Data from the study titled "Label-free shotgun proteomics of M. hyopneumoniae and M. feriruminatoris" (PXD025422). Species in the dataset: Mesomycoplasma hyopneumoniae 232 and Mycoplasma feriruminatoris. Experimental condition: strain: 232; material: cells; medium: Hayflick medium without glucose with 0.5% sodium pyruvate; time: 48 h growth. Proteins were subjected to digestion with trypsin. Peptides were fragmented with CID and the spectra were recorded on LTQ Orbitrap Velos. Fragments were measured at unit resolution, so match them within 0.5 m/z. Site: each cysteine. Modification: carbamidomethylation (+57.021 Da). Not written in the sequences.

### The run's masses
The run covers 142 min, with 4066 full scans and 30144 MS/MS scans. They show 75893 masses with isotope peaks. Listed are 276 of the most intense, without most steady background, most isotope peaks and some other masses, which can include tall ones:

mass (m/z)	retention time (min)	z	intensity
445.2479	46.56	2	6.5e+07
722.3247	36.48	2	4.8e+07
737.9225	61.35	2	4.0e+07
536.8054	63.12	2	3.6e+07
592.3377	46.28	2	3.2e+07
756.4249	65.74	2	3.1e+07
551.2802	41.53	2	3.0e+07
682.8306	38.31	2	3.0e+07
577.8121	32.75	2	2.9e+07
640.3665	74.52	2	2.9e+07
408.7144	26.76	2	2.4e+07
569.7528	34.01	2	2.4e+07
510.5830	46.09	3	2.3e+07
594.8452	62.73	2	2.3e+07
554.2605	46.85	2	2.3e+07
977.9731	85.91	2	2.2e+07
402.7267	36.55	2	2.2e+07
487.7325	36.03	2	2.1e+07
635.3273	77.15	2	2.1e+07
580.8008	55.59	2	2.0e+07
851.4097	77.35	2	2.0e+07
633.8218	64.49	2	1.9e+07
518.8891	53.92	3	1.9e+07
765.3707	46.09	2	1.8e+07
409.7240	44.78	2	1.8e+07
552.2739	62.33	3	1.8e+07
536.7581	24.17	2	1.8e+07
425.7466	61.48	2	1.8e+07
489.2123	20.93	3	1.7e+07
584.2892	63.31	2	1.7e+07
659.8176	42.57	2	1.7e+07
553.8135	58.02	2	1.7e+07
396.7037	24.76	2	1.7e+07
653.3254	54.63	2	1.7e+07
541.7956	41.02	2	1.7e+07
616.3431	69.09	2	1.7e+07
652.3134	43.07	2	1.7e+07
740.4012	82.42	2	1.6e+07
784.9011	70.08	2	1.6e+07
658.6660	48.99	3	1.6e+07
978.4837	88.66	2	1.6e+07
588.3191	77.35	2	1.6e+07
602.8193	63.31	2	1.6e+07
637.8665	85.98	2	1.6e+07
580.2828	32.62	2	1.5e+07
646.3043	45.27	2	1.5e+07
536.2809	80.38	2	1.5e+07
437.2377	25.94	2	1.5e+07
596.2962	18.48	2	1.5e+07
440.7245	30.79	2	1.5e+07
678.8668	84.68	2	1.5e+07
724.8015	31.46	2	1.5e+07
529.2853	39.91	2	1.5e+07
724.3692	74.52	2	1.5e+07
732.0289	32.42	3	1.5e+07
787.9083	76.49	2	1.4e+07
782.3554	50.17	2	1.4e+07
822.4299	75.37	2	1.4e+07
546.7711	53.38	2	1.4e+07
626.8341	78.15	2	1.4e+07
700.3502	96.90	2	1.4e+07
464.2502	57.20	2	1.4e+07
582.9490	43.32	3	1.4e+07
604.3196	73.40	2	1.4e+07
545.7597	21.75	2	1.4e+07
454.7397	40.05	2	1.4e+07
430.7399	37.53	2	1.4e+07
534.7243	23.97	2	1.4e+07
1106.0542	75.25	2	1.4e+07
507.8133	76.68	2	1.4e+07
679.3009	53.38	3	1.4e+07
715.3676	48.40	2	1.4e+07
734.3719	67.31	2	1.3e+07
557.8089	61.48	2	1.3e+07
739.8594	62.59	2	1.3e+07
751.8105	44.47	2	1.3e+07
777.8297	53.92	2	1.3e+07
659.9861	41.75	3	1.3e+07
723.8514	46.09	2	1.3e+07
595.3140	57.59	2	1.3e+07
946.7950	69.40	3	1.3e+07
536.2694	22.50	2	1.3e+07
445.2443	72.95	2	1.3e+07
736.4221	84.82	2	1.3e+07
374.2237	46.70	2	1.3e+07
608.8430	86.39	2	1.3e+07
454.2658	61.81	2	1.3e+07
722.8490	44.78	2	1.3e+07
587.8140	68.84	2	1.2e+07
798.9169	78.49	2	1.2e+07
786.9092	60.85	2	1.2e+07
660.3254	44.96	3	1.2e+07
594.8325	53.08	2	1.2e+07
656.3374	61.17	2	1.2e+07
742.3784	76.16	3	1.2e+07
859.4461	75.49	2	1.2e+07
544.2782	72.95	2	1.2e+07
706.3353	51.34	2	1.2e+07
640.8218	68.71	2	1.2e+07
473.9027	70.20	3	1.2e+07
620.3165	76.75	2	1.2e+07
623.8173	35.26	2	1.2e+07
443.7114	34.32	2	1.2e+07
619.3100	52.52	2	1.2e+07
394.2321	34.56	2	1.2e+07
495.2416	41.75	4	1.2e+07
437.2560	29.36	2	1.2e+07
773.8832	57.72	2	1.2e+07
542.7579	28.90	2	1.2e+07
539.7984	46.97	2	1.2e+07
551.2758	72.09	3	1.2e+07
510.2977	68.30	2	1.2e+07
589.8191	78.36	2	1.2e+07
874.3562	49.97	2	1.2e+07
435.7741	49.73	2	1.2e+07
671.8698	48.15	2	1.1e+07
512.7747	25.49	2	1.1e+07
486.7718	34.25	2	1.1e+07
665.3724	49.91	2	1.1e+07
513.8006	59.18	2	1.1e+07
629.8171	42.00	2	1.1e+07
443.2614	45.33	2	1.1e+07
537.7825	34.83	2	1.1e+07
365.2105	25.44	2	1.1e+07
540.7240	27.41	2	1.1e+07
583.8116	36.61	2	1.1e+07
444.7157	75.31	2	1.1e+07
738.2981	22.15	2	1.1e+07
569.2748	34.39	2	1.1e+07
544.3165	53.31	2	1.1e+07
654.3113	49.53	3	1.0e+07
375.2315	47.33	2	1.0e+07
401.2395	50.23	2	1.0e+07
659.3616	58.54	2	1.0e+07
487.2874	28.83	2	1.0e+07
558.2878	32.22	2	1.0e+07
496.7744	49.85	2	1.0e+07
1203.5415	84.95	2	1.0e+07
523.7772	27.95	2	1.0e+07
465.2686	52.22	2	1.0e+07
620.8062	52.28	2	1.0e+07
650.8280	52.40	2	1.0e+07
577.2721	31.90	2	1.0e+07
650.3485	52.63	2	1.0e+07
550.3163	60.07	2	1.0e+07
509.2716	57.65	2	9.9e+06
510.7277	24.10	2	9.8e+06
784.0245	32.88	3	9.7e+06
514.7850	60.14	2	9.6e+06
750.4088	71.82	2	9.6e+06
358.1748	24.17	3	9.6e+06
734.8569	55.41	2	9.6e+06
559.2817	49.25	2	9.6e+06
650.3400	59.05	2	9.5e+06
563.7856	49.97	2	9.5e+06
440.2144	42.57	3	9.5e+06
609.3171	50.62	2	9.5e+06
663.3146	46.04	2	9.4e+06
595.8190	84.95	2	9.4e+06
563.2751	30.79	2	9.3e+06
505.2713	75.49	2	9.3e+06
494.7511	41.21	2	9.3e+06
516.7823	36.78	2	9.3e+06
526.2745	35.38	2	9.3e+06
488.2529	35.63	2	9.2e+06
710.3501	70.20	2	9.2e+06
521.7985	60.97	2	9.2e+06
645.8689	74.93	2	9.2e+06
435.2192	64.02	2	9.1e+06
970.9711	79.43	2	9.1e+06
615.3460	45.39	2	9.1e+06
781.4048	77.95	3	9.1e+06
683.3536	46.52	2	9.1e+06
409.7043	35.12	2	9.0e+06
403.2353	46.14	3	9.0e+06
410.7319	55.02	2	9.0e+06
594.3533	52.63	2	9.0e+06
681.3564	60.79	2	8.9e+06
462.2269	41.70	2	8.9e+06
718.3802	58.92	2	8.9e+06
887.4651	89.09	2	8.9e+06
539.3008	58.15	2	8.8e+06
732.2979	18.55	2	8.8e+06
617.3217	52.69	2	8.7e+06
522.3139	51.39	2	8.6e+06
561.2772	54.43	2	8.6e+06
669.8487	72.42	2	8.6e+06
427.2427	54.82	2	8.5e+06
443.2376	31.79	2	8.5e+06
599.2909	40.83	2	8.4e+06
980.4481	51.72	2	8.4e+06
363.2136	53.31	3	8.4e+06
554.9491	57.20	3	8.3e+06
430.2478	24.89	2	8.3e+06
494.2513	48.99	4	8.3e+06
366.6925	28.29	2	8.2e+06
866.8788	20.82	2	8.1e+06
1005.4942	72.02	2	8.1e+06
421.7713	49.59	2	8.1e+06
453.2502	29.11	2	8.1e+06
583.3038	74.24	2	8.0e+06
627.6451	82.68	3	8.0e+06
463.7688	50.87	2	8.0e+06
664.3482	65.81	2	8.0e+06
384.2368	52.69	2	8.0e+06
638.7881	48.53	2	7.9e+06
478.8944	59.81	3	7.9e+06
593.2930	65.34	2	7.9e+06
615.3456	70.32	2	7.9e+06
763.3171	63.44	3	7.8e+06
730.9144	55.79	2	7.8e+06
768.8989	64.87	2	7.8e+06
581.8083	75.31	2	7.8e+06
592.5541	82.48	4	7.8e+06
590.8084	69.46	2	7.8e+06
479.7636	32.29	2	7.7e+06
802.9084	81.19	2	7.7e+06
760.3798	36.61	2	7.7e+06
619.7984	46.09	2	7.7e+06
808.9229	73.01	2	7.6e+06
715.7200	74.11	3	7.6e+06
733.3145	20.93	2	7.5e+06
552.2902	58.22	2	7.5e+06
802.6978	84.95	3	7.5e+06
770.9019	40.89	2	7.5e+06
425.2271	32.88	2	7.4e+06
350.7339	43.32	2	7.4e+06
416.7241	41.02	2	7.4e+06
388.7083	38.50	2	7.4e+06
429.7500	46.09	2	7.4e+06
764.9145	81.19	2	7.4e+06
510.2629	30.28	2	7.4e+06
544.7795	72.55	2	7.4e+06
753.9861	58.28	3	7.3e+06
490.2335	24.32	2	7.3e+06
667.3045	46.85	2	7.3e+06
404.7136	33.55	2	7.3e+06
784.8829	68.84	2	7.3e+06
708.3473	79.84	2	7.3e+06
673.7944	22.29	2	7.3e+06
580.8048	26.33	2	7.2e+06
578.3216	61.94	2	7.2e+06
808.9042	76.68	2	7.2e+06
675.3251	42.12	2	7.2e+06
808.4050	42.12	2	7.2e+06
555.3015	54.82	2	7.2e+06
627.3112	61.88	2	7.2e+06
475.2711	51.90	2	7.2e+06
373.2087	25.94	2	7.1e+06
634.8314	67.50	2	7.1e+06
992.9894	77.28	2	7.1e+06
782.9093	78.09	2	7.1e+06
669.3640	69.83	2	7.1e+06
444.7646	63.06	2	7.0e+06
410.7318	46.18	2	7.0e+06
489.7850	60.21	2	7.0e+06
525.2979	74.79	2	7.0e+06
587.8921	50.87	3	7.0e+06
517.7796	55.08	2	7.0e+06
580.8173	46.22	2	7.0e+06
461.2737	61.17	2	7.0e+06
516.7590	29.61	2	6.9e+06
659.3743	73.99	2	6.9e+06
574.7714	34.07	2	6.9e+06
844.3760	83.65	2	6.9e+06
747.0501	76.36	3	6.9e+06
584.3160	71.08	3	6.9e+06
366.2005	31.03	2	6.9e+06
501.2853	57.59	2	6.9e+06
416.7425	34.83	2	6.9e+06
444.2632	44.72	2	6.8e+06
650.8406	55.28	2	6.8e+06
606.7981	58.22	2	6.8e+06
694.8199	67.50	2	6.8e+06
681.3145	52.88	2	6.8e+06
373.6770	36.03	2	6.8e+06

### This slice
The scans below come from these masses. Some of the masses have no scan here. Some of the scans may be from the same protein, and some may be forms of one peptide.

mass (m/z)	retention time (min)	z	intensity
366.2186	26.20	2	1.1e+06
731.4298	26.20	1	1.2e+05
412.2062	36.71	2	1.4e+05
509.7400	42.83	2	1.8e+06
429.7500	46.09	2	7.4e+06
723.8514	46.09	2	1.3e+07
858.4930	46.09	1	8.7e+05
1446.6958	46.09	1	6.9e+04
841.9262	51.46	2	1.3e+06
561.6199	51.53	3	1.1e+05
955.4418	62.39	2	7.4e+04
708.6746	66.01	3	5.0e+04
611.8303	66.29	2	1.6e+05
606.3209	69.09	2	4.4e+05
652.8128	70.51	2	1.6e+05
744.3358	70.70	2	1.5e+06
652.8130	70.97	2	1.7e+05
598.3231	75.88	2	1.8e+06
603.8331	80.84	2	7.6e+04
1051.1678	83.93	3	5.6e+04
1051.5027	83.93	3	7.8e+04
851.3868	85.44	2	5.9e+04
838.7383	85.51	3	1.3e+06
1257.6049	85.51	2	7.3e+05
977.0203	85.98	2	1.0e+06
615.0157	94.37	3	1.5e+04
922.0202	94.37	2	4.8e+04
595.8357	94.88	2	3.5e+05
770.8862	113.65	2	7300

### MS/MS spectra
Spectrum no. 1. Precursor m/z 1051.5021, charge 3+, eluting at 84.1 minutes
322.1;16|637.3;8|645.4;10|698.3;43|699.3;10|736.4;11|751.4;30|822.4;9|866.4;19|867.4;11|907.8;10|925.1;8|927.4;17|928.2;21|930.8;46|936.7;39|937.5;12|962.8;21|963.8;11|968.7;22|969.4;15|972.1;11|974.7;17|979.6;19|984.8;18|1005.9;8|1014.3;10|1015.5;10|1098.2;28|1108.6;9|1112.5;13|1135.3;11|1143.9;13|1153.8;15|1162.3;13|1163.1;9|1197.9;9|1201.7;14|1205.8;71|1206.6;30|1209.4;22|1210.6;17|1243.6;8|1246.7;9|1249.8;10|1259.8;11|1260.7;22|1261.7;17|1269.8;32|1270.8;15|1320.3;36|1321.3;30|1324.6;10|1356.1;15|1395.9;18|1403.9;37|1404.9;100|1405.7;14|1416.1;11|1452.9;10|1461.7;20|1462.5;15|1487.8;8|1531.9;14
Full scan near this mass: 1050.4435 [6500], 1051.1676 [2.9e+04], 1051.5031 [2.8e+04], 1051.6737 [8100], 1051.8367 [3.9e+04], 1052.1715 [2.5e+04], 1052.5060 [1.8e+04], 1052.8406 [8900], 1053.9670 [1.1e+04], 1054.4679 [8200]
Candidate: TEN(deam)PATQSQINNPLRYDTELDNSIDFR - less likely; alternatively TENPATQSQINN(deam)PLRYDTELDNSIDFR - less likely; alternatively TENPATQSQIN(deam)NPLRYDTELDNSIDFR - less likely; alternatively TENPATQSQINNPLRYDTELDNSIDFR via the M+1 peak - less likely
Protein: Lipoprotein (mhp377, Q600S7, Mesomycoplasma hyopneumoniae), if the peptide is right
Peak labels (first sequence):
322.1	y2+
637.3	y5+
751.4	y6+
866.4	y7+
979.6	y8+
1108.6	y9+
1209.4	y10+
1324.6	y11+
1487.8	y12+
822.4	y13++
927.4	y15++
984.8	y16++
1098.2	y18++
1162.3	y19++
1205.8	y20++
1269.8	y21++
1320.3	y22++
1356.1	y23++
1403.9	y24++
936.7	y24+++
1461.7	y25++
1201.7	b21++
1416.1	b25++
1249.8	b22-H2O++
867.4	y7+ isotope
1210.6	y10+ isotope

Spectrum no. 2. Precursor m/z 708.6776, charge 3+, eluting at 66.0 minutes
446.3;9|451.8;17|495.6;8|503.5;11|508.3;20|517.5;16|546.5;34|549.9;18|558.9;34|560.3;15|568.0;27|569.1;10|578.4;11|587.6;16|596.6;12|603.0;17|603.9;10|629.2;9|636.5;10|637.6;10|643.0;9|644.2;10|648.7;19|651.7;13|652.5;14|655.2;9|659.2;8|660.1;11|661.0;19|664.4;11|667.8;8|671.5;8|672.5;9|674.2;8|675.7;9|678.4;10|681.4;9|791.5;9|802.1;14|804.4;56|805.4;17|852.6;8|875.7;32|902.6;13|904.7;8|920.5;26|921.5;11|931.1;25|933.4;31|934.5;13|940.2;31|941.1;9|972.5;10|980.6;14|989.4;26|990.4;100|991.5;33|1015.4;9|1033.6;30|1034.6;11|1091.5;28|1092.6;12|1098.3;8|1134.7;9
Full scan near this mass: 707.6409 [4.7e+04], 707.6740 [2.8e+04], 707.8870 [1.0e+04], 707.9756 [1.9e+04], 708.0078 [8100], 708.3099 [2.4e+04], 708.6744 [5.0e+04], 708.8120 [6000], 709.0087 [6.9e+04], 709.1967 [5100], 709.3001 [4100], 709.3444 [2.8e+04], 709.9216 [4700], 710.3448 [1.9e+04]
Candidate: SGTEFRIEITGEDENEAVK - almost certain
Protein: Phosphocarrier protein hpr (ptsH, Q5ZZS9, Mesomycoplasma hyopneumoniae)
Peak labels:
446.3	y4+
560.3	y5+
804.4	y7+
933.4	y8+
1091.5	y10+
546.5	y10++
603.0	y11++
802.1	y14++
875.7	y15++
678.4	b6+
920.5	b8+
1033.6	b9+
517.5	b9++
568.0	b10++
596.6	b11++
904.7	b16++
558.9	b10-H2O++
661.0	b12++ or y17+++
931.1	b17-H2O++ or y16-H2O++
940.2	y16++ or b17++
990.4	y9+ or y17++
805.4	y7+ isotope
921.5	b8+ isotope
934.5	y8+ isotope
1034.6	b9+ isotope
1092.6	y10+ isotope

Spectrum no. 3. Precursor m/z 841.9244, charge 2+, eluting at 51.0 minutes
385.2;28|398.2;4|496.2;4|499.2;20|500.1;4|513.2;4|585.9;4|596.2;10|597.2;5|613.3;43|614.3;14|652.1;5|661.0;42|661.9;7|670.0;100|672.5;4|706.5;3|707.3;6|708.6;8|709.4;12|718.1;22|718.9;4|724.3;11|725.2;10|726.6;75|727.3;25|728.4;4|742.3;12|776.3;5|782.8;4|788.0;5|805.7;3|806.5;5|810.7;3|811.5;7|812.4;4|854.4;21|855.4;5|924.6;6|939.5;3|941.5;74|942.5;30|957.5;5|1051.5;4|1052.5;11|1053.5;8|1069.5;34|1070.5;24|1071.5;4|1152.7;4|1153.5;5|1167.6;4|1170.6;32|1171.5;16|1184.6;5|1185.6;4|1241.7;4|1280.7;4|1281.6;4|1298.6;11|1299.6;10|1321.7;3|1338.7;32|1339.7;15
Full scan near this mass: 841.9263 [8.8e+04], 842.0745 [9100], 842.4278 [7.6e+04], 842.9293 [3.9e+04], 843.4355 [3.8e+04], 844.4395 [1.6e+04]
Candidate: TENPATQSQINNPLR - almost certain
Protein: Lipoprotein (mhp377, Q600S7, Mesomycoplasma hyopneumoniae)
Peak labels:
385.2	y3+
499.2	y4+
613.3	y5+
854.4	y7+
941.5	y8+
1069.5	y9+
1170.6	y10+
585.9	y10++
1241.7	y11+
1338.7	y12+
670.0	y12++
513.2	b5+
614.3	b6+
742.3	b7+
957.5	b9+
1070.5	b10+
1184.6	b11+
1298.6	b12+
709.4	y6-NH3+
924.6	y8-NH3+
1051.5	y9-H2O+
1152.7	y10-H2O+
1153.5	y10-NH3+
1321.7	y12-NH3+
661.0	y12-H2O++
496.2	b5-NH3+
596.2	b6-H2O+
724.3	b7-H2O+
811.5	b8-H2O+
939.5	b9-H2O+
1167.6	b11-NH3+
1281.6	b12-NH3+
726.6	y6+ or y13++
1052.5	y9-NH3+ or b10-H2O+
500.1	y4+ isotope
855.4	y7+ isotope
942.5	y8+ isotope
1071.5	b10+ isotope
1171.5	y10+ isotope
1185.6	b11+ isotope
1299.6	b12+ isotope
1339.7	y12+ isotope

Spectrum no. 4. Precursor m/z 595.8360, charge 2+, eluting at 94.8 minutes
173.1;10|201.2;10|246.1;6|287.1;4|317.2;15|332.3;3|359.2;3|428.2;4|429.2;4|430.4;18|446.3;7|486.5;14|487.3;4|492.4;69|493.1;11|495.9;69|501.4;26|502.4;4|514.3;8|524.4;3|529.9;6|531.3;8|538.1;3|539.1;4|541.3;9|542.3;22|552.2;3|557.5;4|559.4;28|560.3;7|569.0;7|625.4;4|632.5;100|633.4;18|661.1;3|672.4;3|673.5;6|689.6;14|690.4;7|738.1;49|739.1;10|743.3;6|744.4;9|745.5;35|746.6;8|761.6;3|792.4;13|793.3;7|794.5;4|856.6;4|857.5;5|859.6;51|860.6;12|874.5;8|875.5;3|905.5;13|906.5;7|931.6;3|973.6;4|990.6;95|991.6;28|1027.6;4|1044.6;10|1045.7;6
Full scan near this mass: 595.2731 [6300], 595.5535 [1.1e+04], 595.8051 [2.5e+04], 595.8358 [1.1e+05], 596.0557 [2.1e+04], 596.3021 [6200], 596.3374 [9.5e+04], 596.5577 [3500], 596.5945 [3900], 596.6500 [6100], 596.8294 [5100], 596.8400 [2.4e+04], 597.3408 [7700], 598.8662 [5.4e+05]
Candidate: SIMNIMALGIK - almost certain
Protein: Phosphocarrier protein hpr (ptsH, Q5ZZS9, Mesomycoplasma hyopneumoniae)
Peak labels:
317.2	y3+
430.4	y4+
501.4	y5+
632.5	y6+
745.5	y7+
859.6	y8+
990.6	y9+
495.9	y9++
201.2	b2+
332.3	b3+
446.3	b4+
559.4	b5+
690.4	b6+
761.6	b7+
874.5	b8+
931.6	b9+
1044.6	b10+
973.6	y9-NH3+
428.2	b4-H2O+
429.2	b4-NH3+
541.3	b5-H2O+
542.3	b5-NH3+
672.4	b6-H2O+
673.5	b6-NH3+
743.3	b7-H2O+
744.4	b7-NH3+
856.6	b8-H2O+
857.5	b8-NH3+
1027.6	b10-NH3+
173.1	a2+
502.4	y5+ isotope
560.3	b5+ isotope
633.4	y6+ isotope
746.6	y7+ isotope
860.6	y8+ isotope
875.5	b8+ isotope
991.6	y9+ isotope
1045.7	b10+ isotope

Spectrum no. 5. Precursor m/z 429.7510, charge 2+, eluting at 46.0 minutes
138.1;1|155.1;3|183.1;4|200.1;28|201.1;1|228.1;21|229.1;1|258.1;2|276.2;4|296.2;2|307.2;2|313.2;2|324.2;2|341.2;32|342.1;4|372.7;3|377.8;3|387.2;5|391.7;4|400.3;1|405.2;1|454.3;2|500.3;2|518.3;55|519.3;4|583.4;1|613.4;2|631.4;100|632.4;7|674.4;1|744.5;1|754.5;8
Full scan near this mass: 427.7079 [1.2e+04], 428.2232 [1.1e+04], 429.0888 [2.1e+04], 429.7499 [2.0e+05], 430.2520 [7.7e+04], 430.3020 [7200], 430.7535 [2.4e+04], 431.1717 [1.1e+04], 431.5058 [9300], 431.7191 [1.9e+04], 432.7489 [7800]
Candidate: NLIIEEK - almost certain
Protein: Phosphocarrier protein hpr (ptsH, Q5ZZS9, Mesomycoplasma hyopneumoniae)
Peak labels:
276.2	y2+
405.2	y3+
518.3	y4+
631.4	y5+
372.7	y6++
228.1	b2+
341.2	b3+
454.3	b4+
583.4	b5+
258.1	y2-H2O+
387.2	y3-H2O+
613.4	y5-H2O+
324.2	b3-NH3+
200.1	a2+
313.2	a3+
519.3	y4+ isotope
632.4	y5+ isotope

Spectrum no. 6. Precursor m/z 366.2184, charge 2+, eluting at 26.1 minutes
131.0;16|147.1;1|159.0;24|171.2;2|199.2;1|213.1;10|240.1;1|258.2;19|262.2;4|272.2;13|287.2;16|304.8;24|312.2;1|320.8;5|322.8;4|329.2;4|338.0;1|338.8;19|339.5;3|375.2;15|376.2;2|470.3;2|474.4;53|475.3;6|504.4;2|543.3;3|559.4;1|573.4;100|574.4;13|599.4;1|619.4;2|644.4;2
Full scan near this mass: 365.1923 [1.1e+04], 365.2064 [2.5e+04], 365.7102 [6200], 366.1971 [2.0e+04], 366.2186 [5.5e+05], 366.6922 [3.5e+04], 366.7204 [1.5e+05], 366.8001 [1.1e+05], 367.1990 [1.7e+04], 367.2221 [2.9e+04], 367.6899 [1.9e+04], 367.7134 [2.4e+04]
Candidate: SAVVIDK - almost certain
Protein: Phosphocarrier protein hpr (ptsH, Q5ZZS9, Mesomycoplasma hyopneumoniae)
Peak labels:
262.2	y2+
375.2	y3+
474.4	y4+
573.4	y5+
287.2	y5++
644.4	y6+
322.8	y6++
159.0	b2+
258.2	b3+
470.3	b5+
131.0	a2+
329.2	a4+
376.2	y3+ isotope
475.3	y4+ isotope
574.4	y5+ isotope

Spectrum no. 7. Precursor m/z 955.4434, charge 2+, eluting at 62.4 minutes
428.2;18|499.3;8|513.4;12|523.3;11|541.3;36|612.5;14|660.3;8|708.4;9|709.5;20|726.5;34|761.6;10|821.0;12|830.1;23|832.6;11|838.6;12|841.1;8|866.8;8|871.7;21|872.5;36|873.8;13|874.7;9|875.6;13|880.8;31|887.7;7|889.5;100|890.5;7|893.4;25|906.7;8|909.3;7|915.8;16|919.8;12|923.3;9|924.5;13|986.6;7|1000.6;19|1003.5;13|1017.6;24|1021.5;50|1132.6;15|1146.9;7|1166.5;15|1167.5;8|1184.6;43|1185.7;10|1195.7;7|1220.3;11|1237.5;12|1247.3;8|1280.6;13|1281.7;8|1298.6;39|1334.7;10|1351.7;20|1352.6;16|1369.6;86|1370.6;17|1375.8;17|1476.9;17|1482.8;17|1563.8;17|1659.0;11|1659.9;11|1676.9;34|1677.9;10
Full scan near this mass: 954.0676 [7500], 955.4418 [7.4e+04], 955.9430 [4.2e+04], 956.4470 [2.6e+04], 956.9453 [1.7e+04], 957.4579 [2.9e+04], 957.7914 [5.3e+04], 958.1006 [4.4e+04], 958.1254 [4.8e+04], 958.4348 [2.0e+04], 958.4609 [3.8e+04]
Candidate: IDQAIANYQDDQTSLTN - almost certain
Protein: Lipoprotein (mhp377, Q600S7, Mesomycoplasma hyopneumoniae)
Peak labels:
893.4	y8+
1021.5	y9+
1184.6	y10+
1298.6	y11+
1369.6	y12+
1482.8	y13+
428.2	b4+
541.3	b5+
612.5	b6+
726.5	b7+
889.5	b8+
1017.6	b9+
1132.6	b10+
1375.8	b12+
1476.9	b13+
1563.8	b14+
1676.9	b15+
1003.5	y9-H2O+
1280.6	y11-H2O+
1351.7	y12-H2O+
523.3	b5-H2O+
708.4	b7-H2O+
709.5	b7-NH3+
872.5	b8-NH3+
1000.6	b9-NH3+
513.4	a5+
890.5	b8+ isotope
1185.7	y10+ isotope
1281.7	y11-H2O+ isotope
1370.6	y12+ isotope
1677.9	b15+ isotope

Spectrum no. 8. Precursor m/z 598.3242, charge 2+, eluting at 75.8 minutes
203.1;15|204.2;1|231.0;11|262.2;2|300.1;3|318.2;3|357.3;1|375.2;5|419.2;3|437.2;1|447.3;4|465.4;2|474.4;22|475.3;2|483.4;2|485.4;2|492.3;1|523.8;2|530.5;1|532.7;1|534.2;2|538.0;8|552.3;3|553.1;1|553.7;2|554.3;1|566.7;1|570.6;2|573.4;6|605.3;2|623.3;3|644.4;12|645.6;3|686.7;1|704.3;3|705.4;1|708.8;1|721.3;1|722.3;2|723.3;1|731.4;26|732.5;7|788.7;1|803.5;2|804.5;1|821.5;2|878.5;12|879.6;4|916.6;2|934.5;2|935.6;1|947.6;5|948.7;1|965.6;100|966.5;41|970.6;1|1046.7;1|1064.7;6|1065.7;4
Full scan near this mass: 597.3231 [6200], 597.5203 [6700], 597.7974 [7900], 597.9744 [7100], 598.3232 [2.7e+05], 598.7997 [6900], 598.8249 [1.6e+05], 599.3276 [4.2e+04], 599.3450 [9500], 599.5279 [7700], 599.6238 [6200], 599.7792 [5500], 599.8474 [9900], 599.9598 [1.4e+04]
Compared with scan 6, the neutral mass is about 464.21 Da heavier. Recurring here: that scan's y2+, y3+, y4+, y5+ and y6+. Moved by the same mass: scan 6's b2+ to 623.3 (b6+ here), b3+ to 722.3 (b7+ here), b5+ to 934.5 (b9+ here).
Candidate: MVSFSAVVIDK - almost certain
Protein: Phosphocarrier protein hpr (ptsH, Q5ZZS9, Mesomycoplasma hyopneumoniae)
Peak labels:
262.2	y2+
375.2	y3+
474.4	y4+
573.4	y5+
644.4	y6+
731.4	y7+
878.5	y8+
965.6	y9+
1064.7	y10+
231.0	b2+
318.2	b3+
552.3	b5+
623.3	b6+
722.3	b7+
934.5	b9+
947.6	y9-H2O+
300.1	b3-H2O+
447.3	b4-H2O+
534.2	b5-H2O+
704.3	b7-H2O+
803.5	b8-H2O+
203.1	a2+
475.3	y4+ isotope
553.1	b5+ isotope
645.6	y6+ isotope
705.4	b7-H2O+ isotope
723.3	b7+ isotope
732.5	y7+ isotope
804.5	b8-H2O+ isotope
879.6	y8+ isotope
935.6	b9+ isotope
948.7	y9-H2O+ isotope
966.5	y9+ isotope
1065.7	y10+ isotope

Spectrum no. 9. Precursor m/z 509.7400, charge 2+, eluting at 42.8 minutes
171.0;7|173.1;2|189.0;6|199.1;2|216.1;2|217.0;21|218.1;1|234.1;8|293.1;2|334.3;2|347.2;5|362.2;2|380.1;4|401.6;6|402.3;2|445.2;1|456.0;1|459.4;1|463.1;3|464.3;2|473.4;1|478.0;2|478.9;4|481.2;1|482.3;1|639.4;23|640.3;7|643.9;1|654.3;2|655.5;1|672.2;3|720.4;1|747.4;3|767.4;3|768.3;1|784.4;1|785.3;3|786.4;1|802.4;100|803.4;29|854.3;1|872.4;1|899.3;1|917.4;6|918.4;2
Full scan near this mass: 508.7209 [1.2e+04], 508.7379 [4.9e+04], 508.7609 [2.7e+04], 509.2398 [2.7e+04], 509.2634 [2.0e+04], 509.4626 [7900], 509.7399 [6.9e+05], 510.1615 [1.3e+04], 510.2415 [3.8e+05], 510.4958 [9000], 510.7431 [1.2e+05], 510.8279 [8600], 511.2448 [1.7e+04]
Candidate: TDYEYISK - almost certain
Protein: Lipoprotein (mhp377, Q600S7, Mesomycoplasma hyopneumoniae)
Peak labels:
234.1	y2+
347.2	y3+
639.4	y5+
802.4	y6+
401.6	y6++
917.4	y7+
217.0	b2+
380.1	b3+
672.2	b5+
216.1	y2-H2O+
654.3	b5-H2O+
767.4	b6-H2O+
189.0	a2+
640.3	y5+ isotope
768.3	b6-H2O+ isotope
803.4	y6+ isotope
918.4	y7+ isotope

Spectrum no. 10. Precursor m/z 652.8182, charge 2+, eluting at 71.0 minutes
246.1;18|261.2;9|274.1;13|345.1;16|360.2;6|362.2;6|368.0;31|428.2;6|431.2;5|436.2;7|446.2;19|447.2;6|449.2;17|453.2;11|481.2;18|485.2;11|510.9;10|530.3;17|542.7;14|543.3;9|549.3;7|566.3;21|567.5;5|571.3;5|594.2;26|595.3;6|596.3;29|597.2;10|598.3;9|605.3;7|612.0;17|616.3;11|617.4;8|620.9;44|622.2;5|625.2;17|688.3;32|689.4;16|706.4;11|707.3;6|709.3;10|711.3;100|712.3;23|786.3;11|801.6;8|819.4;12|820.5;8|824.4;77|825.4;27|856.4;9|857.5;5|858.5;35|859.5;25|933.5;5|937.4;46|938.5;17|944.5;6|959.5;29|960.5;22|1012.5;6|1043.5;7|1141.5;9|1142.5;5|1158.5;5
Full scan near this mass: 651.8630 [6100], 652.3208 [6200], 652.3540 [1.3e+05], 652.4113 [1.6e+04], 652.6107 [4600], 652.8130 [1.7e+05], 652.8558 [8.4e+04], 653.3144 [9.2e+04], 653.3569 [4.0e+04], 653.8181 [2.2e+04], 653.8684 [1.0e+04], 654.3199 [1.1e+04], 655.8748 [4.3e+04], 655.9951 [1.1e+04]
Candidate: YGM(ox)LLDFSSQK - highly likely
Protein: Lipoprotein (mhp377, Q600S7, Mesomycoplasma hyopneumoniae)
Peak labels:
362.2	y3+
449.2	y4+
596.3	y5+
711.3	y6+
824.4	y7+
937.4	y8+
542.7	y9++
1141.5	y10+
571.3	y10++
368.0	b3+
481.2	b4+
594.2	b5+
709.3	b6+
856.4	b7+
1158.5	b10+
345.1	y3-NH3+
431.2	y4-H2O+
1012.5	b9-H2O+
453.2	a4+
566.3	a5+
595.3	b5+ isotope
597.2	y5+ isotope
712.3	y6+ isotope
825.4	y7+ isotope
857.5	b7+ isotope
938.5	y8+ isotope
1142.5	y10+ isotope

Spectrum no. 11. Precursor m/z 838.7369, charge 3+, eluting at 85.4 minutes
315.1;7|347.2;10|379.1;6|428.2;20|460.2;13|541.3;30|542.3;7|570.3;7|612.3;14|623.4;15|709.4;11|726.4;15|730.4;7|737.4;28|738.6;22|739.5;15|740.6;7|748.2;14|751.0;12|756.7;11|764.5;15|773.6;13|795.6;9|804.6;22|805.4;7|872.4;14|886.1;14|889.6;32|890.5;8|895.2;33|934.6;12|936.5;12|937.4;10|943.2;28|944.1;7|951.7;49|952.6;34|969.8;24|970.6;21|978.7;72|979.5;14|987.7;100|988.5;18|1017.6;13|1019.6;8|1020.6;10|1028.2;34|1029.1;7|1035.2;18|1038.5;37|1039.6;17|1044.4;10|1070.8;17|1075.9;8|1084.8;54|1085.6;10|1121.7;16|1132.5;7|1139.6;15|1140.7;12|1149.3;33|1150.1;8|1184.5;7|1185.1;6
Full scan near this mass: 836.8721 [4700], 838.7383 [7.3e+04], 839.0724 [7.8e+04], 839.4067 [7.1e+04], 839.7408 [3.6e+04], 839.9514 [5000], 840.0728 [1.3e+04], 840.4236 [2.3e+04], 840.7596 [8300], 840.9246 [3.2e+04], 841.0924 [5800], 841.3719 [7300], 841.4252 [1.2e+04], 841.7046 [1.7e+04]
Relative to scan 7, this peptide measures about 604.32 Da heavier. Recurring here: that scan's b4+, b5+, b6+, b7+, b9+ and b10+.
Candidate: IDQAIANYQDDQTSLTNYLEAK - almost certain
Protein: Lipoprotein (mhp377, Q600S7, Mesomycoplasma hyopneumoniae)
Peak labels:
347.2	y3+
460.2	y4+
623.4	y5+
737.4	y6+
1038.5	y9+
1139.6	y10+
570.3	y10++
895.2	y15++
987.7	y17++
428.2	b4+
541.3	b5+
612.3	b6+
726.4	b7+
1017.6	b9+
1132.5	b10+
889.6	b16++
1028.2	b18++
1084.8	b19++
1149.3	b20++
1184.5	b21++
709.4	b7-NH3+
872.4	b8-NH3+
773.6	b14-H2O++
951.7	y8+ or y16++
542.3	b5+ isotope
1039.6	y9+ isotope
1140.7	y10+ isotope

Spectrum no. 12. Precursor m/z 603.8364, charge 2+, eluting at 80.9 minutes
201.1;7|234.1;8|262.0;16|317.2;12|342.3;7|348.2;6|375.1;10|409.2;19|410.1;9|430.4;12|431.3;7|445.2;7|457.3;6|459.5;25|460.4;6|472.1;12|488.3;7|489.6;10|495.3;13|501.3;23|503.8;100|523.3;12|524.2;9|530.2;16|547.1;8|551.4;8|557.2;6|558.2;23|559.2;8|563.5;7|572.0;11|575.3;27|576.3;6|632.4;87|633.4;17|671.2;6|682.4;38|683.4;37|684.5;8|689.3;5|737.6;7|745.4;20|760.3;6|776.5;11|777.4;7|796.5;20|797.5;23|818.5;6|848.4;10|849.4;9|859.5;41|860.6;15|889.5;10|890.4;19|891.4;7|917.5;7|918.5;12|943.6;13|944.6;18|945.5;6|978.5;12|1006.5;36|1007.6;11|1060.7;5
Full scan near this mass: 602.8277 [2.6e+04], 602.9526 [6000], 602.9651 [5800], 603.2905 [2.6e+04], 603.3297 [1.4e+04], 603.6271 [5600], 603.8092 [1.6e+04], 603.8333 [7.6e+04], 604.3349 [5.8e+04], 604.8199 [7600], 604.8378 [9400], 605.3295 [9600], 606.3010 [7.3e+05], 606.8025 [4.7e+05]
Against scan 4, the neutral mass is about 16.00 Da heavier. Recurring here: that scan's b2+, y3+, y5+, y6+, y7+ and y8+. Shifted by that mass: scan 4's b3+ to 348.2, b5+ to 575.3, b8+ to 890.4, b10+ to 1060.7, y9+ to 1006.5.
Candidate: SIM(ox)NIMALGIK - highly likely
Protein: Phosphocarrier protein hpr (ptsH, Q5ZZS9, Mesomycoplasma hyopneumoniae)
Peak labels:
317.2	y3+
501.3	y5+
632.4	y6+
745.4	y7+
859.5	y8+
1006.5	y9+
503.8	y9++
201.1	b2+
348.2	b3+
575.3	b5+
890.4	b8+
1060.7	b10+
445.2	b4-NH3+
557.2	b5-H2O+
558.2	b5-NH3+
689.3	b6-NH3+
760.3	b7-NH3+
430.4	y4+ or y8++
559.2	b5-NH3+ isotope
576.3	b5+ isotope
633.4	y6+ isotope
860.6	y8+ isotope
891.4	b8+ isotope
1007.6	y9+ isotope

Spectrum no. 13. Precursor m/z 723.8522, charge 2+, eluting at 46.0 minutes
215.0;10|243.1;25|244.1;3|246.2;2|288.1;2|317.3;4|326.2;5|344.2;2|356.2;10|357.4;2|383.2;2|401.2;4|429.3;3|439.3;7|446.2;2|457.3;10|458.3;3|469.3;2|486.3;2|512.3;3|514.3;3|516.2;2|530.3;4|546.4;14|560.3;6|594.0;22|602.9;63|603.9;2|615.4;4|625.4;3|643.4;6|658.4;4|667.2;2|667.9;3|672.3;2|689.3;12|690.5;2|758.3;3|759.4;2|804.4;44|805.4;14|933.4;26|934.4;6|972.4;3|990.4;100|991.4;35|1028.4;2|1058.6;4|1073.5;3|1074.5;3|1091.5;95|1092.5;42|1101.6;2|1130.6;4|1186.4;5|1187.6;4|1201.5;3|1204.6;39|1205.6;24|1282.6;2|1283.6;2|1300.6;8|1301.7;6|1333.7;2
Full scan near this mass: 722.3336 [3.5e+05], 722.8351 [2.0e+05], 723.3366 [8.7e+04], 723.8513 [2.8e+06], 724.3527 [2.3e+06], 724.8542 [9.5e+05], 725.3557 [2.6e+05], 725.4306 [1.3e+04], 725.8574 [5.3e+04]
Against scan 2, the neutral mass is about 677.32 Da lighter. Recurring here: that scan's y4+, y5+, y7+, y8+, y10+, y10++ and y11++. Moved by the same mass: scan 2's b8+ to 243.1 (b2+ here), b9+ to 356.2 (b3+ here).
Candidate: IEITGEDENEAVK - almost certain
Protein: Phosphocarrier protein hpr (ptsH, Q5ZZS9, Mesomycoplasma hyopneumoniae)
Peak labels:
246.2	y2+
317.3	y3+
446.2	y4+
560.3	y5+
689.3	y6+
804.4	y7+
933.4	y8+
990.4	y9+
1091.5	y10+
546.4	y10++
1204.6	y11+
602.9	y11++
1333.7	y12+
667.2	y12++
243.1	b2+
356.2	b3+
457.3	b4+
514.3	b5+
643.4	b6+
758.3	b7+
1130.6	b10+
1201.5	b11+
1300.6	b12+
672.3	y6-NH3+
972.4	y9-H2O+
1073.5	y10-H2O+
594.0	y11-H2O++
439.3	b4-H2O+
625.4	b6-H2O+
1282.6	b12-H2O+
215.0	a2+
486.3	a5+
615.4	a6+
357.4	b3+ isotope
458.3	b4+ isotope
690.5	y6+ isotope
759.4	b7+ isotope
805.4	y7+ isotope
934.4	y8+ isotope
991.4	y9+ isotope
1092.5	y10+ isotope
1205.6	y11+ isotope
1301.7	b12+ isotope

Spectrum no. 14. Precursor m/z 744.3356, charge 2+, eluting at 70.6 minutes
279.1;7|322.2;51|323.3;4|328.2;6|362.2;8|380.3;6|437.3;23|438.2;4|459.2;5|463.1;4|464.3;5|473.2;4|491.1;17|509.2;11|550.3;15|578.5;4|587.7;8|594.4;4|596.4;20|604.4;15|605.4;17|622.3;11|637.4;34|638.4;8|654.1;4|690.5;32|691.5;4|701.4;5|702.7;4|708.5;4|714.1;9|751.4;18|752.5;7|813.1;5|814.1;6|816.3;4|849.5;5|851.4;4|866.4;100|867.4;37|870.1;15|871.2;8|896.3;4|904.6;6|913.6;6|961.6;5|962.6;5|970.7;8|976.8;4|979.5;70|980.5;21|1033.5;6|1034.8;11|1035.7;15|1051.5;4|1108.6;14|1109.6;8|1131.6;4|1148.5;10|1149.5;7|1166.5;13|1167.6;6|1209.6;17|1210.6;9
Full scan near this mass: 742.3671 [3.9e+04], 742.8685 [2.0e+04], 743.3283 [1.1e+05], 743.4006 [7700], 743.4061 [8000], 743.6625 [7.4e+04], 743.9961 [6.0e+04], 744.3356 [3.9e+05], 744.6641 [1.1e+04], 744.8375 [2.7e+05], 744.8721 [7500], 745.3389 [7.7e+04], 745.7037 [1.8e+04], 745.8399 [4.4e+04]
Candidate: YDTELDNSIDFR - almost certain
Protein: Lipoprotein (mhp377, Q600S7, Mesomycoplasma hyopneumoniae)
Peak labels:
322.2	y2+
437.3	y3+
550.3	y4+
637.4	y5+
751.4	y6+
866.4	y7+
979.5	y8+
1108.6	y9+
1209.6	y10+
605.4	y10++
279.1	b2+
380.3	b3+
509.2	b4+
622.3	b5+
851.4	b7+
1051.5	b9+
1166.5	b10+
961.6	y8-H2O+
962.6	y8-NH3+
596.4	y10-H2O++
362.2	b3-H2O+
491.1	b4-H2O+
604.4	b5-H2O+
1033.5	b9-H2O+
1148.5	b10-H2O+
594.4	a5+
438.2	y3+ isotope
638.4	y5+ isotope
752.5	y6+ isotope
867.4	y7+ isotope
980.5	y8+ isotope
1109.6	y9+ isotope
1167.6	b10+ isotope
1210.6	y10+ isotope

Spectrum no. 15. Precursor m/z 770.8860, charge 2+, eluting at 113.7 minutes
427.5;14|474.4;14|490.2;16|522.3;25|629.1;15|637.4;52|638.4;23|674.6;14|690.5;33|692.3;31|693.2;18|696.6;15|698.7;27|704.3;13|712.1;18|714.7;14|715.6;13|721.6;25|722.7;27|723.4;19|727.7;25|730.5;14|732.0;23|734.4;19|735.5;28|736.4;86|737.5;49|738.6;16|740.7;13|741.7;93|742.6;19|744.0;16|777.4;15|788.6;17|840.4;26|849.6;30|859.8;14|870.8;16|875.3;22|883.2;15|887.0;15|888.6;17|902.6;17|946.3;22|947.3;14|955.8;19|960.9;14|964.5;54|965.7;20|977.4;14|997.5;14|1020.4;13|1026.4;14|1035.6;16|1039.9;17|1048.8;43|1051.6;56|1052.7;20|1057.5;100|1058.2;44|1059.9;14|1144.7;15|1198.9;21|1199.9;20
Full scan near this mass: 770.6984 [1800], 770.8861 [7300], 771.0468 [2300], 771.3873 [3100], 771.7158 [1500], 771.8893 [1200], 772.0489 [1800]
Candidate: LN(deam)NFSDIVDFLSR - about even; alternatively LNN(deam)FSDIVDFLSR - less likely
Protein: Lipoprotein (mhp377, Q600S7, Mesomycoplasma hyopneumoniae)
Peak labels (first sequence):
522.3	y4+
637.4	y5+
736.4	y6+
849.6	y7+
964.5	y8+
1051.6	y9+
490.2	b4+
692.3	b6+
638.4	y5+ isotope
693.2	b6+ isotope
737.5	y6+ isotope
965.7	y8+ isotope
1052.7	y9+ isotope

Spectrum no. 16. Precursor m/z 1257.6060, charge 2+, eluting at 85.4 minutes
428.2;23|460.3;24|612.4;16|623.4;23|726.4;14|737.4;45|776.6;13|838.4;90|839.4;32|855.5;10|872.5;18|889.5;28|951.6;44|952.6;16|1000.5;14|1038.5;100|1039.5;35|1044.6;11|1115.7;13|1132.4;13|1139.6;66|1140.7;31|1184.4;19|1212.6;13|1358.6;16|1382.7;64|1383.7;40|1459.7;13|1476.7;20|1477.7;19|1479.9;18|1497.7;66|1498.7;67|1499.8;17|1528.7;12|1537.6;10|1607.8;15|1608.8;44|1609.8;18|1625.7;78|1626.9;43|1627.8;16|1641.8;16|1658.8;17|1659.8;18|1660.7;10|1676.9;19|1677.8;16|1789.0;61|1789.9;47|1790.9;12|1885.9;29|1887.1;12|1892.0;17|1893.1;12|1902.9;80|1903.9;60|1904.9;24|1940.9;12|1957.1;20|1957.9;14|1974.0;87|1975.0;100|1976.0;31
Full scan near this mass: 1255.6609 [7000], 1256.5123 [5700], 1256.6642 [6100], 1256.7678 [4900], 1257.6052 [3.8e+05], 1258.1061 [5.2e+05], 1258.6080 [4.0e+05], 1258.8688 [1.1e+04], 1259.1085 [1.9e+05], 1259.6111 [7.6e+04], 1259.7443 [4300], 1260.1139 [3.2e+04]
The same neutral mass as scan 11, in a different charge state and at about the same time. The peaks in common include scan 11's b4+, b6+, b7+, y4+, y5+, y6+, y9+ and y10+.
Candidate: IDQAIANYQDDQTSLTNYLEAK - almost certain
Protein: Lipoprotein (mhp377, Q600S7, Mesomycoplasma hyopneumoniae)
Peak labels:
460.3	y4+
623.4	y5+
737.4	y6+
838.4	y7+
951.6	y8+
1038.5	y9+
1139.6	y10+
1382.7	y12+
1497.7	y13+
1625.7	y14+
1789.0	y15+
1902.9	y16+
1974.0	y17+
428.2	b4+
612.4	b6+
726.4	b7+
889.5	b8+
1476.7	b13+
1676.9	b15+
1892.0	b17+
1607.8	y14-H2O+
1608.8	y14-NH3+
1885.9	y16-NH3+
872.5	b8-NH3+
1000.5	b9-NH3+
1358.6	b12-NH3+
1459.7	b13-NH3+
1658.8	b15-H2O+
1659.8	b15-NH3+
839.4	y7+ isotope
952.6	y8+ isotope
1039.5	y9+ isotope
1140.7	y10+ isotope
1383.7	y12+ isotope
1477.7	b13+ isotope
1498.7	y13+ isotope
1609.8	y14-NH3+ isotope
1626.9	y14+ isotope
1660.7	b15-NH3+ isotope
1677.8	b15+ isotope
1789.9	y15+ isotope
1887.1	y16-NH3+ isotope
1893.1	b17+ isotope
1903.9	y16+ isotope
1975.0	y17+ isotope

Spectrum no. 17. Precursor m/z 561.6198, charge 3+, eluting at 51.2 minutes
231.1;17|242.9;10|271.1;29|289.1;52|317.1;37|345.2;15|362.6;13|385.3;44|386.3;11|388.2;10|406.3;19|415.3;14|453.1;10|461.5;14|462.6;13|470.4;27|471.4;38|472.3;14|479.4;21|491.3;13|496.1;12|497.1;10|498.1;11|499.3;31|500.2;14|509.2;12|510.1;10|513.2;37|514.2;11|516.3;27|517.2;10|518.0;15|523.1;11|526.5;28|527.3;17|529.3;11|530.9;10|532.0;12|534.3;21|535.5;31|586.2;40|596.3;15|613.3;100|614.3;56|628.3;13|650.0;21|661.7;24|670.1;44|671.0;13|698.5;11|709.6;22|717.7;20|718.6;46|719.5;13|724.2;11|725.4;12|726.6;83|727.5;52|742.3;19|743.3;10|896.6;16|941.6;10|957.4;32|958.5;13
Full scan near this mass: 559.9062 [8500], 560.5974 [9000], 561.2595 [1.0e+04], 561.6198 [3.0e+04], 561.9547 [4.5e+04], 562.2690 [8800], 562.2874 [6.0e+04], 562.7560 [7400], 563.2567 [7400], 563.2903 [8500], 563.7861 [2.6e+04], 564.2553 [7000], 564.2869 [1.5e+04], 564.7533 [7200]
The same neutral mass as scan 3, at another charge and at about the same time. Recurring here: that scan's b7+, b9+, y3+, y4+, y5+, y8+, y10++ and y12++.
Candidate: TENPATQSQINNPLR - almost certain
Protein: Lipoprotein (mhp377, Q600S7, Mesomycoplasma hyopneumoniae)
Peak labels:
385.3	y3+
499.3	y4+
613.3	y5+
941.6	y8+
471.4	y8++
535.5	y9++
586.2	y10++
670.1	y12++
231.1	b2+
345.2	b3+
513.2	b5+
742.3	b7+
415.3	b8++
957.4	b9+
479.4	b9++
650.0	b12++
698.5	b13++
470.4	b9-H2O++
317.1	a3+
596.3	b6-H2O+ or y5-NH3+
726.6	y6+ or y13++
386.3	y3+ isotope
500.2	y4+ isotope
514.2	b5+ isotope
743.3	b7+ isotope
958.5	b9+ isotope

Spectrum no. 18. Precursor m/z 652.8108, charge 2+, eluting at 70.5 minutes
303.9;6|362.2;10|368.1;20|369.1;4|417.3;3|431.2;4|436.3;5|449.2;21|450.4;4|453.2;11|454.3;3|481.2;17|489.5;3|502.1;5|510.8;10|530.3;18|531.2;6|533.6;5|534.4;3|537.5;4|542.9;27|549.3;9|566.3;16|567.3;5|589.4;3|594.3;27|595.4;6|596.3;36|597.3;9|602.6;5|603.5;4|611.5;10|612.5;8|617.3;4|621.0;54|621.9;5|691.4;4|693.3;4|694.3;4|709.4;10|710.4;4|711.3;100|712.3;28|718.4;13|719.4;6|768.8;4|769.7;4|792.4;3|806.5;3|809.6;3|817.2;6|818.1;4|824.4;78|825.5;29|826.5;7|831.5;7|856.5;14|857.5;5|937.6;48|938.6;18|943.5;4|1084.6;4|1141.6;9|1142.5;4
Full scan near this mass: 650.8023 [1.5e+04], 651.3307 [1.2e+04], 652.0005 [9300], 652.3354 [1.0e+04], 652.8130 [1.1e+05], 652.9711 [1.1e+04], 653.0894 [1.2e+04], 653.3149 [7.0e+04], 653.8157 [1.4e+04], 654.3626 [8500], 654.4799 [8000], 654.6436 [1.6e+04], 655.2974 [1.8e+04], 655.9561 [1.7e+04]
The same precursor as scan 10. The peaks in common include that scan's y3+, y4+, y5+, y6+, y7+, y8+, y9++ and y10+.
Candidate: YGM(ox)LLDFSSQK - almost certain
Protein: Lipoprotein (mhp377, Q600S7, Mesomycoplasma hyopneumoniae)
Peak labels:
362.2	y3+
449.2	y4+
596.3	y5+
711.3	y6+
824.4	y7+
937.6	y8+
1084.6	y9+
542.9	y9++
1141.6	y10+
368.1	b3+
481.2	b4+
594.3	b5+
709.4	b6+
856.5	b7+
943.5	b8+
431.2	y4-H2O+
693.3	y6-H2O+
691.4	b6-H2O+
453.2	a4+
566.3	a5+
369.1	b3+ isotope
450.4	y4+ isotope
595.4	b5+ isotope
597.3	y5+ isotope
710.4	b6+ isotope
712.3	y6+ isotope
825.5	y7+ isotope
857.5	b7+ isotope
938.6	y8+ isotope
1142.5	y10+ isotope

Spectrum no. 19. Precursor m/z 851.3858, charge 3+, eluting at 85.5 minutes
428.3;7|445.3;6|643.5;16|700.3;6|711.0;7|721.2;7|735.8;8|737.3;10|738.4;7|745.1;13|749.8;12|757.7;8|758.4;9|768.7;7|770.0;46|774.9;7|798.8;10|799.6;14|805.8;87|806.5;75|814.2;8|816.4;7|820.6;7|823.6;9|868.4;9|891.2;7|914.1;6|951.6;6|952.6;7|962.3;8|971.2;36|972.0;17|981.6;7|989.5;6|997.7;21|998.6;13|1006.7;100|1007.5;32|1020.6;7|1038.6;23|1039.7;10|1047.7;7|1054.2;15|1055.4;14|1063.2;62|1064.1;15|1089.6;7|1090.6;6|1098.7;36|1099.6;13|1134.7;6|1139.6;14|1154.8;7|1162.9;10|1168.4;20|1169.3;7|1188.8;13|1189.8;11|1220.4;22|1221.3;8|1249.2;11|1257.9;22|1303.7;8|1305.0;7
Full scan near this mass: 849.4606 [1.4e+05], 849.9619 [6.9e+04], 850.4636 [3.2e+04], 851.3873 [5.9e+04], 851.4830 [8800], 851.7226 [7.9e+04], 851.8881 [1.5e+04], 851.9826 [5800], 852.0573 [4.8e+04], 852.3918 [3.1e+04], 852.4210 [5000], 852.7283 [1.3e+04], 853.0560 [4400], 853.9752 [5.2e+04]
Against scan 16, the neutral mass is about 37.94 Da heavier. Shared peaks include scan 16's b4+, y6+, y8+, y9+ and y10+.
Candidate: IDQAIANYQDDQTSLTNYLEAK + a calcium ion in place of two protons (+37.947 Da) (site open) - highly likely
Protein: Lipoprotein (mhp377, Q600S7, Mesomycoplasma hyopneumoniae)
Peak labels:
737.3	y6+
951.6	y8+
1038.6	y9+
1139.6	y10+
711.0	y12++
768.7	y13++
914.1	y15++
971.2	y16++
1006.7	y17++
1063.2	y18++
1098.7	y19++
1162.9	y20++
1220.4	y21++
428.3	b4+
643.5	b11++
757.7	b13++
1168.4	b20++
1020.6	y9-H2O+
1089.6	y19-H2O++
989.5	a9+
1039.7	y9+ isotope

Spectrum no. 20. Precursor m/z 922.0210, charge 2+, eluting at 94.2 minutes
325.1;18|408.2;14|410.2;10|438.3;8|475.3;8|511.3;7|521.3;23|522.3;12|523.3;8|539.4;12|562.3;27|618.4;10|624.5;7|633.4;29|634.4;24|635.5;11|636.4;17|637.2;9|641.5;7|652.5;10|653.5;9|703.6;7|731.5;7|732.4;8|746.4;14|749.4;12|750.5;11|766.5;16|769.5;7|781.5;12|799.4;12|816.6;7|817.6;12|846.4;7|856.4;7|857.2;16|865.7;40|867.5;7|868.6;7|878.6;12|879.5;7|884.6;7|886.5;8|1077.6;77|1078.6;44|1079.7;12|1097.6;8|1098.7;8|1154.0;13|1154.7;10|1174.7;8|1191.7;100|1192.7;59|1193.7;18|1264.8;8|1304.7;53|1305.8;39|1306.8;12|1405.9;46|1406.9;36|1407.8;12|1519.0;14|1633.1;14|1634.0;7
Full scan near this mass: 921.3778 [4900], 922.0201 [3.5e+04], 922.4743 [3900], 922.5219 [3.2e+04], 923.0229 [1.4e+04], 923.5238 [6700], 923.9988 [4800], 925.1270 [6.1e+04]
Candidate: LPNLTLNYPALASTLNK - highly likely; alternatively LPNLTLNPYALASTLNK - less likely
Protein: Lipoprotein (mhp377, Q600S7, Mesomycoplasma hyopneumoniae)
Peak labels (first sequence):
475.3	y4+
562.3	y5+
633.4	y6+
746.4	y7+
817.6	y8+
1077.6	y10+
1191.7	y11+
1304.7	y12+
1405.9	y13+
703.6	y13++
1519.0	y14+
1633.1	y15+
865.7	y16++
325.1	b3+
438.3	b4+
539.4	b5+
652.5	b6+
766.5	b7+
1097.6	b10+
799.4	y8-H2O+
1174.7	y11-NH3+
856.4	y16-H2O++
521.3	b5-H2O+
749.4	b7-NH3+
1264.8	b12-NH3+
410.2	a4+
511.3	a5+
624.5	a6+
1078.6	y10+ isotope
1192.7	y11+ isotope
1305.8	y12+ isotope
1406.9	y13+ isotope
1634.0	y15+ isotope

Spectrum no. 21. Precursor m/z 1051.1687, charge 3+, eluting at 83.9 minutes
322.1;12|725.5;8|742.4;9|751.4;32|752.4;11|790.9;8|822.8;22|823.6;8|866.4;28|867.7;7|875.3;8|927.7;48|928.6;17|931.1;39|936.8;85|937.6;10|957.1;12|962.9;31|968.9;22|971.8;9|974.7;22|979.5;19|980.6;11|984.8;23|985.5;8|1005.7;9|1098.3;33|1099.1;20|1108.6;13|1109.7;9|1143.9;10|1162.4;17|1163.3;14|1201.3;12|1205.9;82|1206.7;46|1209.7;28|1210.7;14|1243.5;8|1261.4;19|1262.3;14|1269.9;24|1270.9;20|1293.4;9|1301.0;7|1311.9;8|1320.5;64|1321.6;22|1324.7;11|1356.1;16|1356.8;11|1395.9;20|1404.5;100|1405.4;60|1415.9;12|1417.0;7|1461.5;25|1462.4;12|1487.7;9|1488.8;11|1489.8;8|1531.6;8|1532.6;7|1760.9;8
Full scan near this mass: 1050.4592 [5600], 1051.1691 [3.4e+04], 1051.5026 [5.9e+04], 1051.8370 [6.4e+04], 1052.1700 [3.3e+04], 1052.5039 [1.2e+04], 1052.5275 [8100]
Compared with scan 17, this peptide measures about 1468.65 Da heavier. Shared peaks include scan 17's b7+. Moved by the same mass, divided by the ion's charge: that scan's y8++ to 1205.9 (y20++ here), y9++ to 1269.9 (y21++ here), y10++ to 1320.5 (y22++ here), y12++ to 1404.5 (y24++ here).
Candidate: TENPATQSQINNPLRYDTELDNSIDFR - almost certain
Protein: Lipoprotein (mhp377, Q600S7, Mesomycoplasma hyopneumoniae)
Peak labels:
322.1	y2+
751.4	y6+
866.4	y7+
979.5	y8+
1108.6	y9+
1209.7	y10+
1324.7	y11+
1487.7	y12+
822.8	y13++
927.7	y15++
984.8	y16++
1098.3	y18++
1162.4	y19++
1205.9	y20++
1269.9	y21++
1320.5	y22++
1356.1	y23++
1404.5	y24++
936.8	y24+++
1461.5	y25++
974.7	y25+++
742.4	b7+
971.8	b17++
1143.9	b20++
1201.3	b21++
1415.9	b25++
962.9	b17-H2O++
752.4	y6+ isotope
980.6	y8+ isotope
1109.7	y9+ isotope
1210.7	y10+ isotope

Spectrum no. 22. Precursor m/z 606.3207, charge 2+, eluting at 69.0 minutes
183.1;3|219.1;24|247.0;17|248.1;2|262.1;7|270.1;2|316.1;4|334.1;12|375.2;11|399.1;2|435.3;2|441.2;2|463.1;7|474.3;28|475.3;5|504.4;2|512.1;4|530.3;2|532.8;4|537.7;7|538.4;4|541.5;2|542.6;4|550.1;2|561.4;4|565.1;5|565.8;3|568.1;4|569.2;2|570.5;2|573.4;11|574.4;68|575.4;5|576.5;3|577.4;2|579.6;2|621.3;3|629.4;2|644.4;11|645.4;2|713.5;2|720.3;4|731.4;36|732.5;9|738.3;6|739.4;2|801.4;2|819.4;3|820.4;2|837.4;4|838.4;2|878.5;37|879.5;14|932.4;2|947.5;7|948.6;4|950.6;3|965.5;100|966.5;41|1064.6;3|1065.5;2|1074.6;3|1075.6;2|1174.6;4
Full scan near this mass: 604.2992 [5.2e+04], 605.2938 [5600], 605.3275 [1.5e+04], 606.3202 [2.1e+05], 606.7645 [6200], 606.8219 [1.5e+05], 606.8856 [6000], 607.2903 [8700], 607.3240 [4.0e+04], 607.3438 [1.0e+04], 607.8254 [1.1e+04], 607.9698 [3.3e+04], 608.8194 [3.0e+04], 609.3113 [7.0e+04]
Relative to scan 8, the neutral mass is about 15.99 Da heavier. Recurring here: scan 8's y3+, y4+, y5+, y6+, y7+, y8+, y9+ and y10+. Shifted by that mass: scan 8's b2+ to 247.0, b3+ to 334.1, b7+ to 738.3, b9+ to 950.6.
Candidate: M(ox)VSFSAVVIDK - almost certain
Protein: Phosphocarrier protein hpr (ptsH, Q5ZZS9, Mesomycoplasma hyopneumoniae)
Peak labels:
262.1	y2+
375.2	y3+
474.3	y4+
573.4	y5+
644.4	y6+
731.4	y7+
878.5	y8+
965.5	y9+
1064.6	y10+
532.8	y10++
247.0	b2+
334.1	b3+
738.3	b7+
837.4	b8+
950.6	b9+
1065.5	b10+
713.5	y7-H2O+
947.5	y9-H2O+
316.1	b3-H2O+
463.1	b4-H2O+
621.3	b6-H2O+
720.3	b7-H2O+
819.4	b8-H2O+
219.1	a2+
475.3	y4+ isotope
645.4	y6+ isotope
732.5	y7+ isotope
739.4	b7+ isotope
820.4	b8-H2O+ isotope
838.4	b8+ isotope
879.5	y8+ isotope
966.5	y9+ isotope

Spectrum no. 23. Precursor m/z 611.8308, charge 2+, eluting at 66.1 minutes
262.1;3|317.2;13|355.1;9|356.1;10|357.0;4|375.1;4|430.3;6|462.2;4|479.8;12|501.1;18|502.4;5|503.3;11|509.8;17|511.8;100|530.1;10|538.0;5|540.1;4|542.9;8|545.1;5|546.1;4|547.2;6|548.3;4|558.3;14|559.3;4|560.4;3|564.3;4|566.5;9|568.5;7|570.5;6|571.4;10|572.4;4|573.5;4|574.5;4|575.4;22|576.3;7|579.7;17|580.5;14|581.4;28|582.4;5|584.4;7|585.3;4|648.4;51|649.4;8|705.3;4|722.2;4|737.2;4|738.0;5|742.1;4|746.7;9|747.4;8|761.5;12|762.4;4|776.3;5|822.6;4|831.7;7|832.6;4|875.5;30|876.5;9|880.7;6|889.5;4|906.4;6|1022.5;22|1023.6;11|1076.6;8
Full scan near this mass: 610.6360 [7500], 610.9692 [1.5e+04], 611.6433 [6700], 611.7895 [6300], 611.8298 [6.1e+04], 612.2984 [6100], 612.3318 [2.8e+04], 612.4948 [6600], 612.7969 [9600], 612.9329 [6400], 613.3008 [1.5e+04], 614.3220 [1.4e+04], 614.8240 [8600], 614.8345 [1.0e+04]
Relative to scan 12, this peptide measures about 15.99 Da heavier. The peaks in common include scan 12's b5+ and y3+. Shifted by that mass: that scan's b8+ to 906.4, b10+ to 1076.6, y6+ to 648.4, y7+ to 761.5, y8+ to 875.5.
Candidate: SIM(ox)NIM(ox)ALGIK - almost certain
Protein: Phosphocarrier protein hpr (ptsH, Q5ZZS9, Mesomycoplasma hyopneumoniae)
Peak labels:
317.2	y3+
430.3	y4+
648.4	y6+
761.5	y7+
875.5	y8+
1022.5	y9+
511.8	y9++
462.2	b4+
575.4	b5+
722.2	b6+
906.4	b8+
1076.6	b10+
558.3	b5-NH3+
705.3	b6-NH3+
776.3	b7-NH3+
889.5	b8-NH3+
559.3	b5-NH3+ isotope
576.3	b5+ isotope
649.4	y6+ isotope
762.4	y7+ isotope
876.5	y8+ isotope
1023.6	y9+ isotope

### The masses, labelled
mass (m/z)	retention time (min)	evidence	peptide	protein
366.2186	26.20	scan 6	SAVVIDK	ptsH
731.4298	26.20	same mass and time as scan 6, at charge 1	SAVVIDK	ptsH
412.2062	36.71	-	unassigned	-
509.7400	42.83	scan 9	TDYEYISK	mhp377
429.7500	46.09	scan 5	NLIIEEK	ptsH
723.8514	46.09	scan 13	IEITGEDENEAVK	ptsH
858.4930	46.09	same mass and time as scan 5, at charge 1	NLIIEEK	ptsH
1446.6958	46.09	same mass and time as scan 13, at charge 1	IEITGEDENEAVK	ptsH
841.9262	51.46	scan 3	TENPATQSQINNPLR	mhp377
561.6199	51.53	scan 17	TENPATQSQINNPLR	mhp377
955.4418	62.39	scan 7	IDQAIANYQDDQTSLTN	mhp377
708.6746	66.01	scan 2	SGTEFRIEITGEDENEAVK	ptsH
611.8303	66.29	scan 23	SIM(ox)NIM(ox)ALGIK	ptsH
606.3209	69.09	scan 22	M(ox)VSFSAVVIDK	ptsH
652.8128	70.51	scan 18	YGM(ox)LLDFSSQK	mhp377
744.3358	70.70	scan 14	YDTELDNSIDFR	mhp377
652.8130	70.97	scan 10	YGM(ox)LLDFSSQK	mhp377
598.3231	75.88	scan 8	MVSFSAVVIDK	ptsH
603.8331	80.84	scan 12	SIM(ox)NIMALGIK	ptsH
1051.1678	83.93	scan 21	TENPATQSQINNPLRYDTELDNSIDFR	mhp377
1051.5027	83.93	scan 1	TEN(deam)PATQSQINNPLRYDTELDNSIDFR (only a guess)	mhp377, if the peptide is right
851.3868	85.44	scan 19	IDQAIANYQDDQTSLTNYLEAK with a calcium ion in place of two protons (+37.947 Da); the site is not settled	mhp377
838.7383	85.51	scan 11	IDQAIANYQDDQTSLTNYLEAK	mhp377
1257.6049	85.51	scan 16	IDQAIANYQDDQTSLTNYLEAK	mhp377
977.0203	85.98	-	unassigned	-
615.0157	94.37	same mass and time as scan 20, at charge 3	LPNLTLNYPALASTLNK	mhp377
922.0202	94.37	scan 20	LPNLTLNYPALASTLNK	mhp377
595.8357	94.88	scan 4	SIMNIMALGIK	ptsH
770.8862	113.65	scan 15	LN(deam)NFSDIVDFLSR (site uncertain)	mhp377

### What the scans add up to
- Scans 2, 4, 5, 6, 8, 12, 13, 22 and 23: 6 peptides of Phosphocarrier protein hpr (ptsH, Q5ZZS9, Mesomycoplasma hyopneumoniae). These scans cover residues 1-11, 46-75 and 79-85 of its 89 residues.
- Scans 3, 7, 9, 10, 11, 14, 15, 16, 17, 18, 19, 20 and 21: 9 peptides of Lipoprotein (mhp377, Q600S7, Mesomycoplasma hyopneumoniae). These scans cover residues 37-63, 101-122, 127-154, 234-241 and 266-278 of its 737 residues. Scan 1 may belong here too.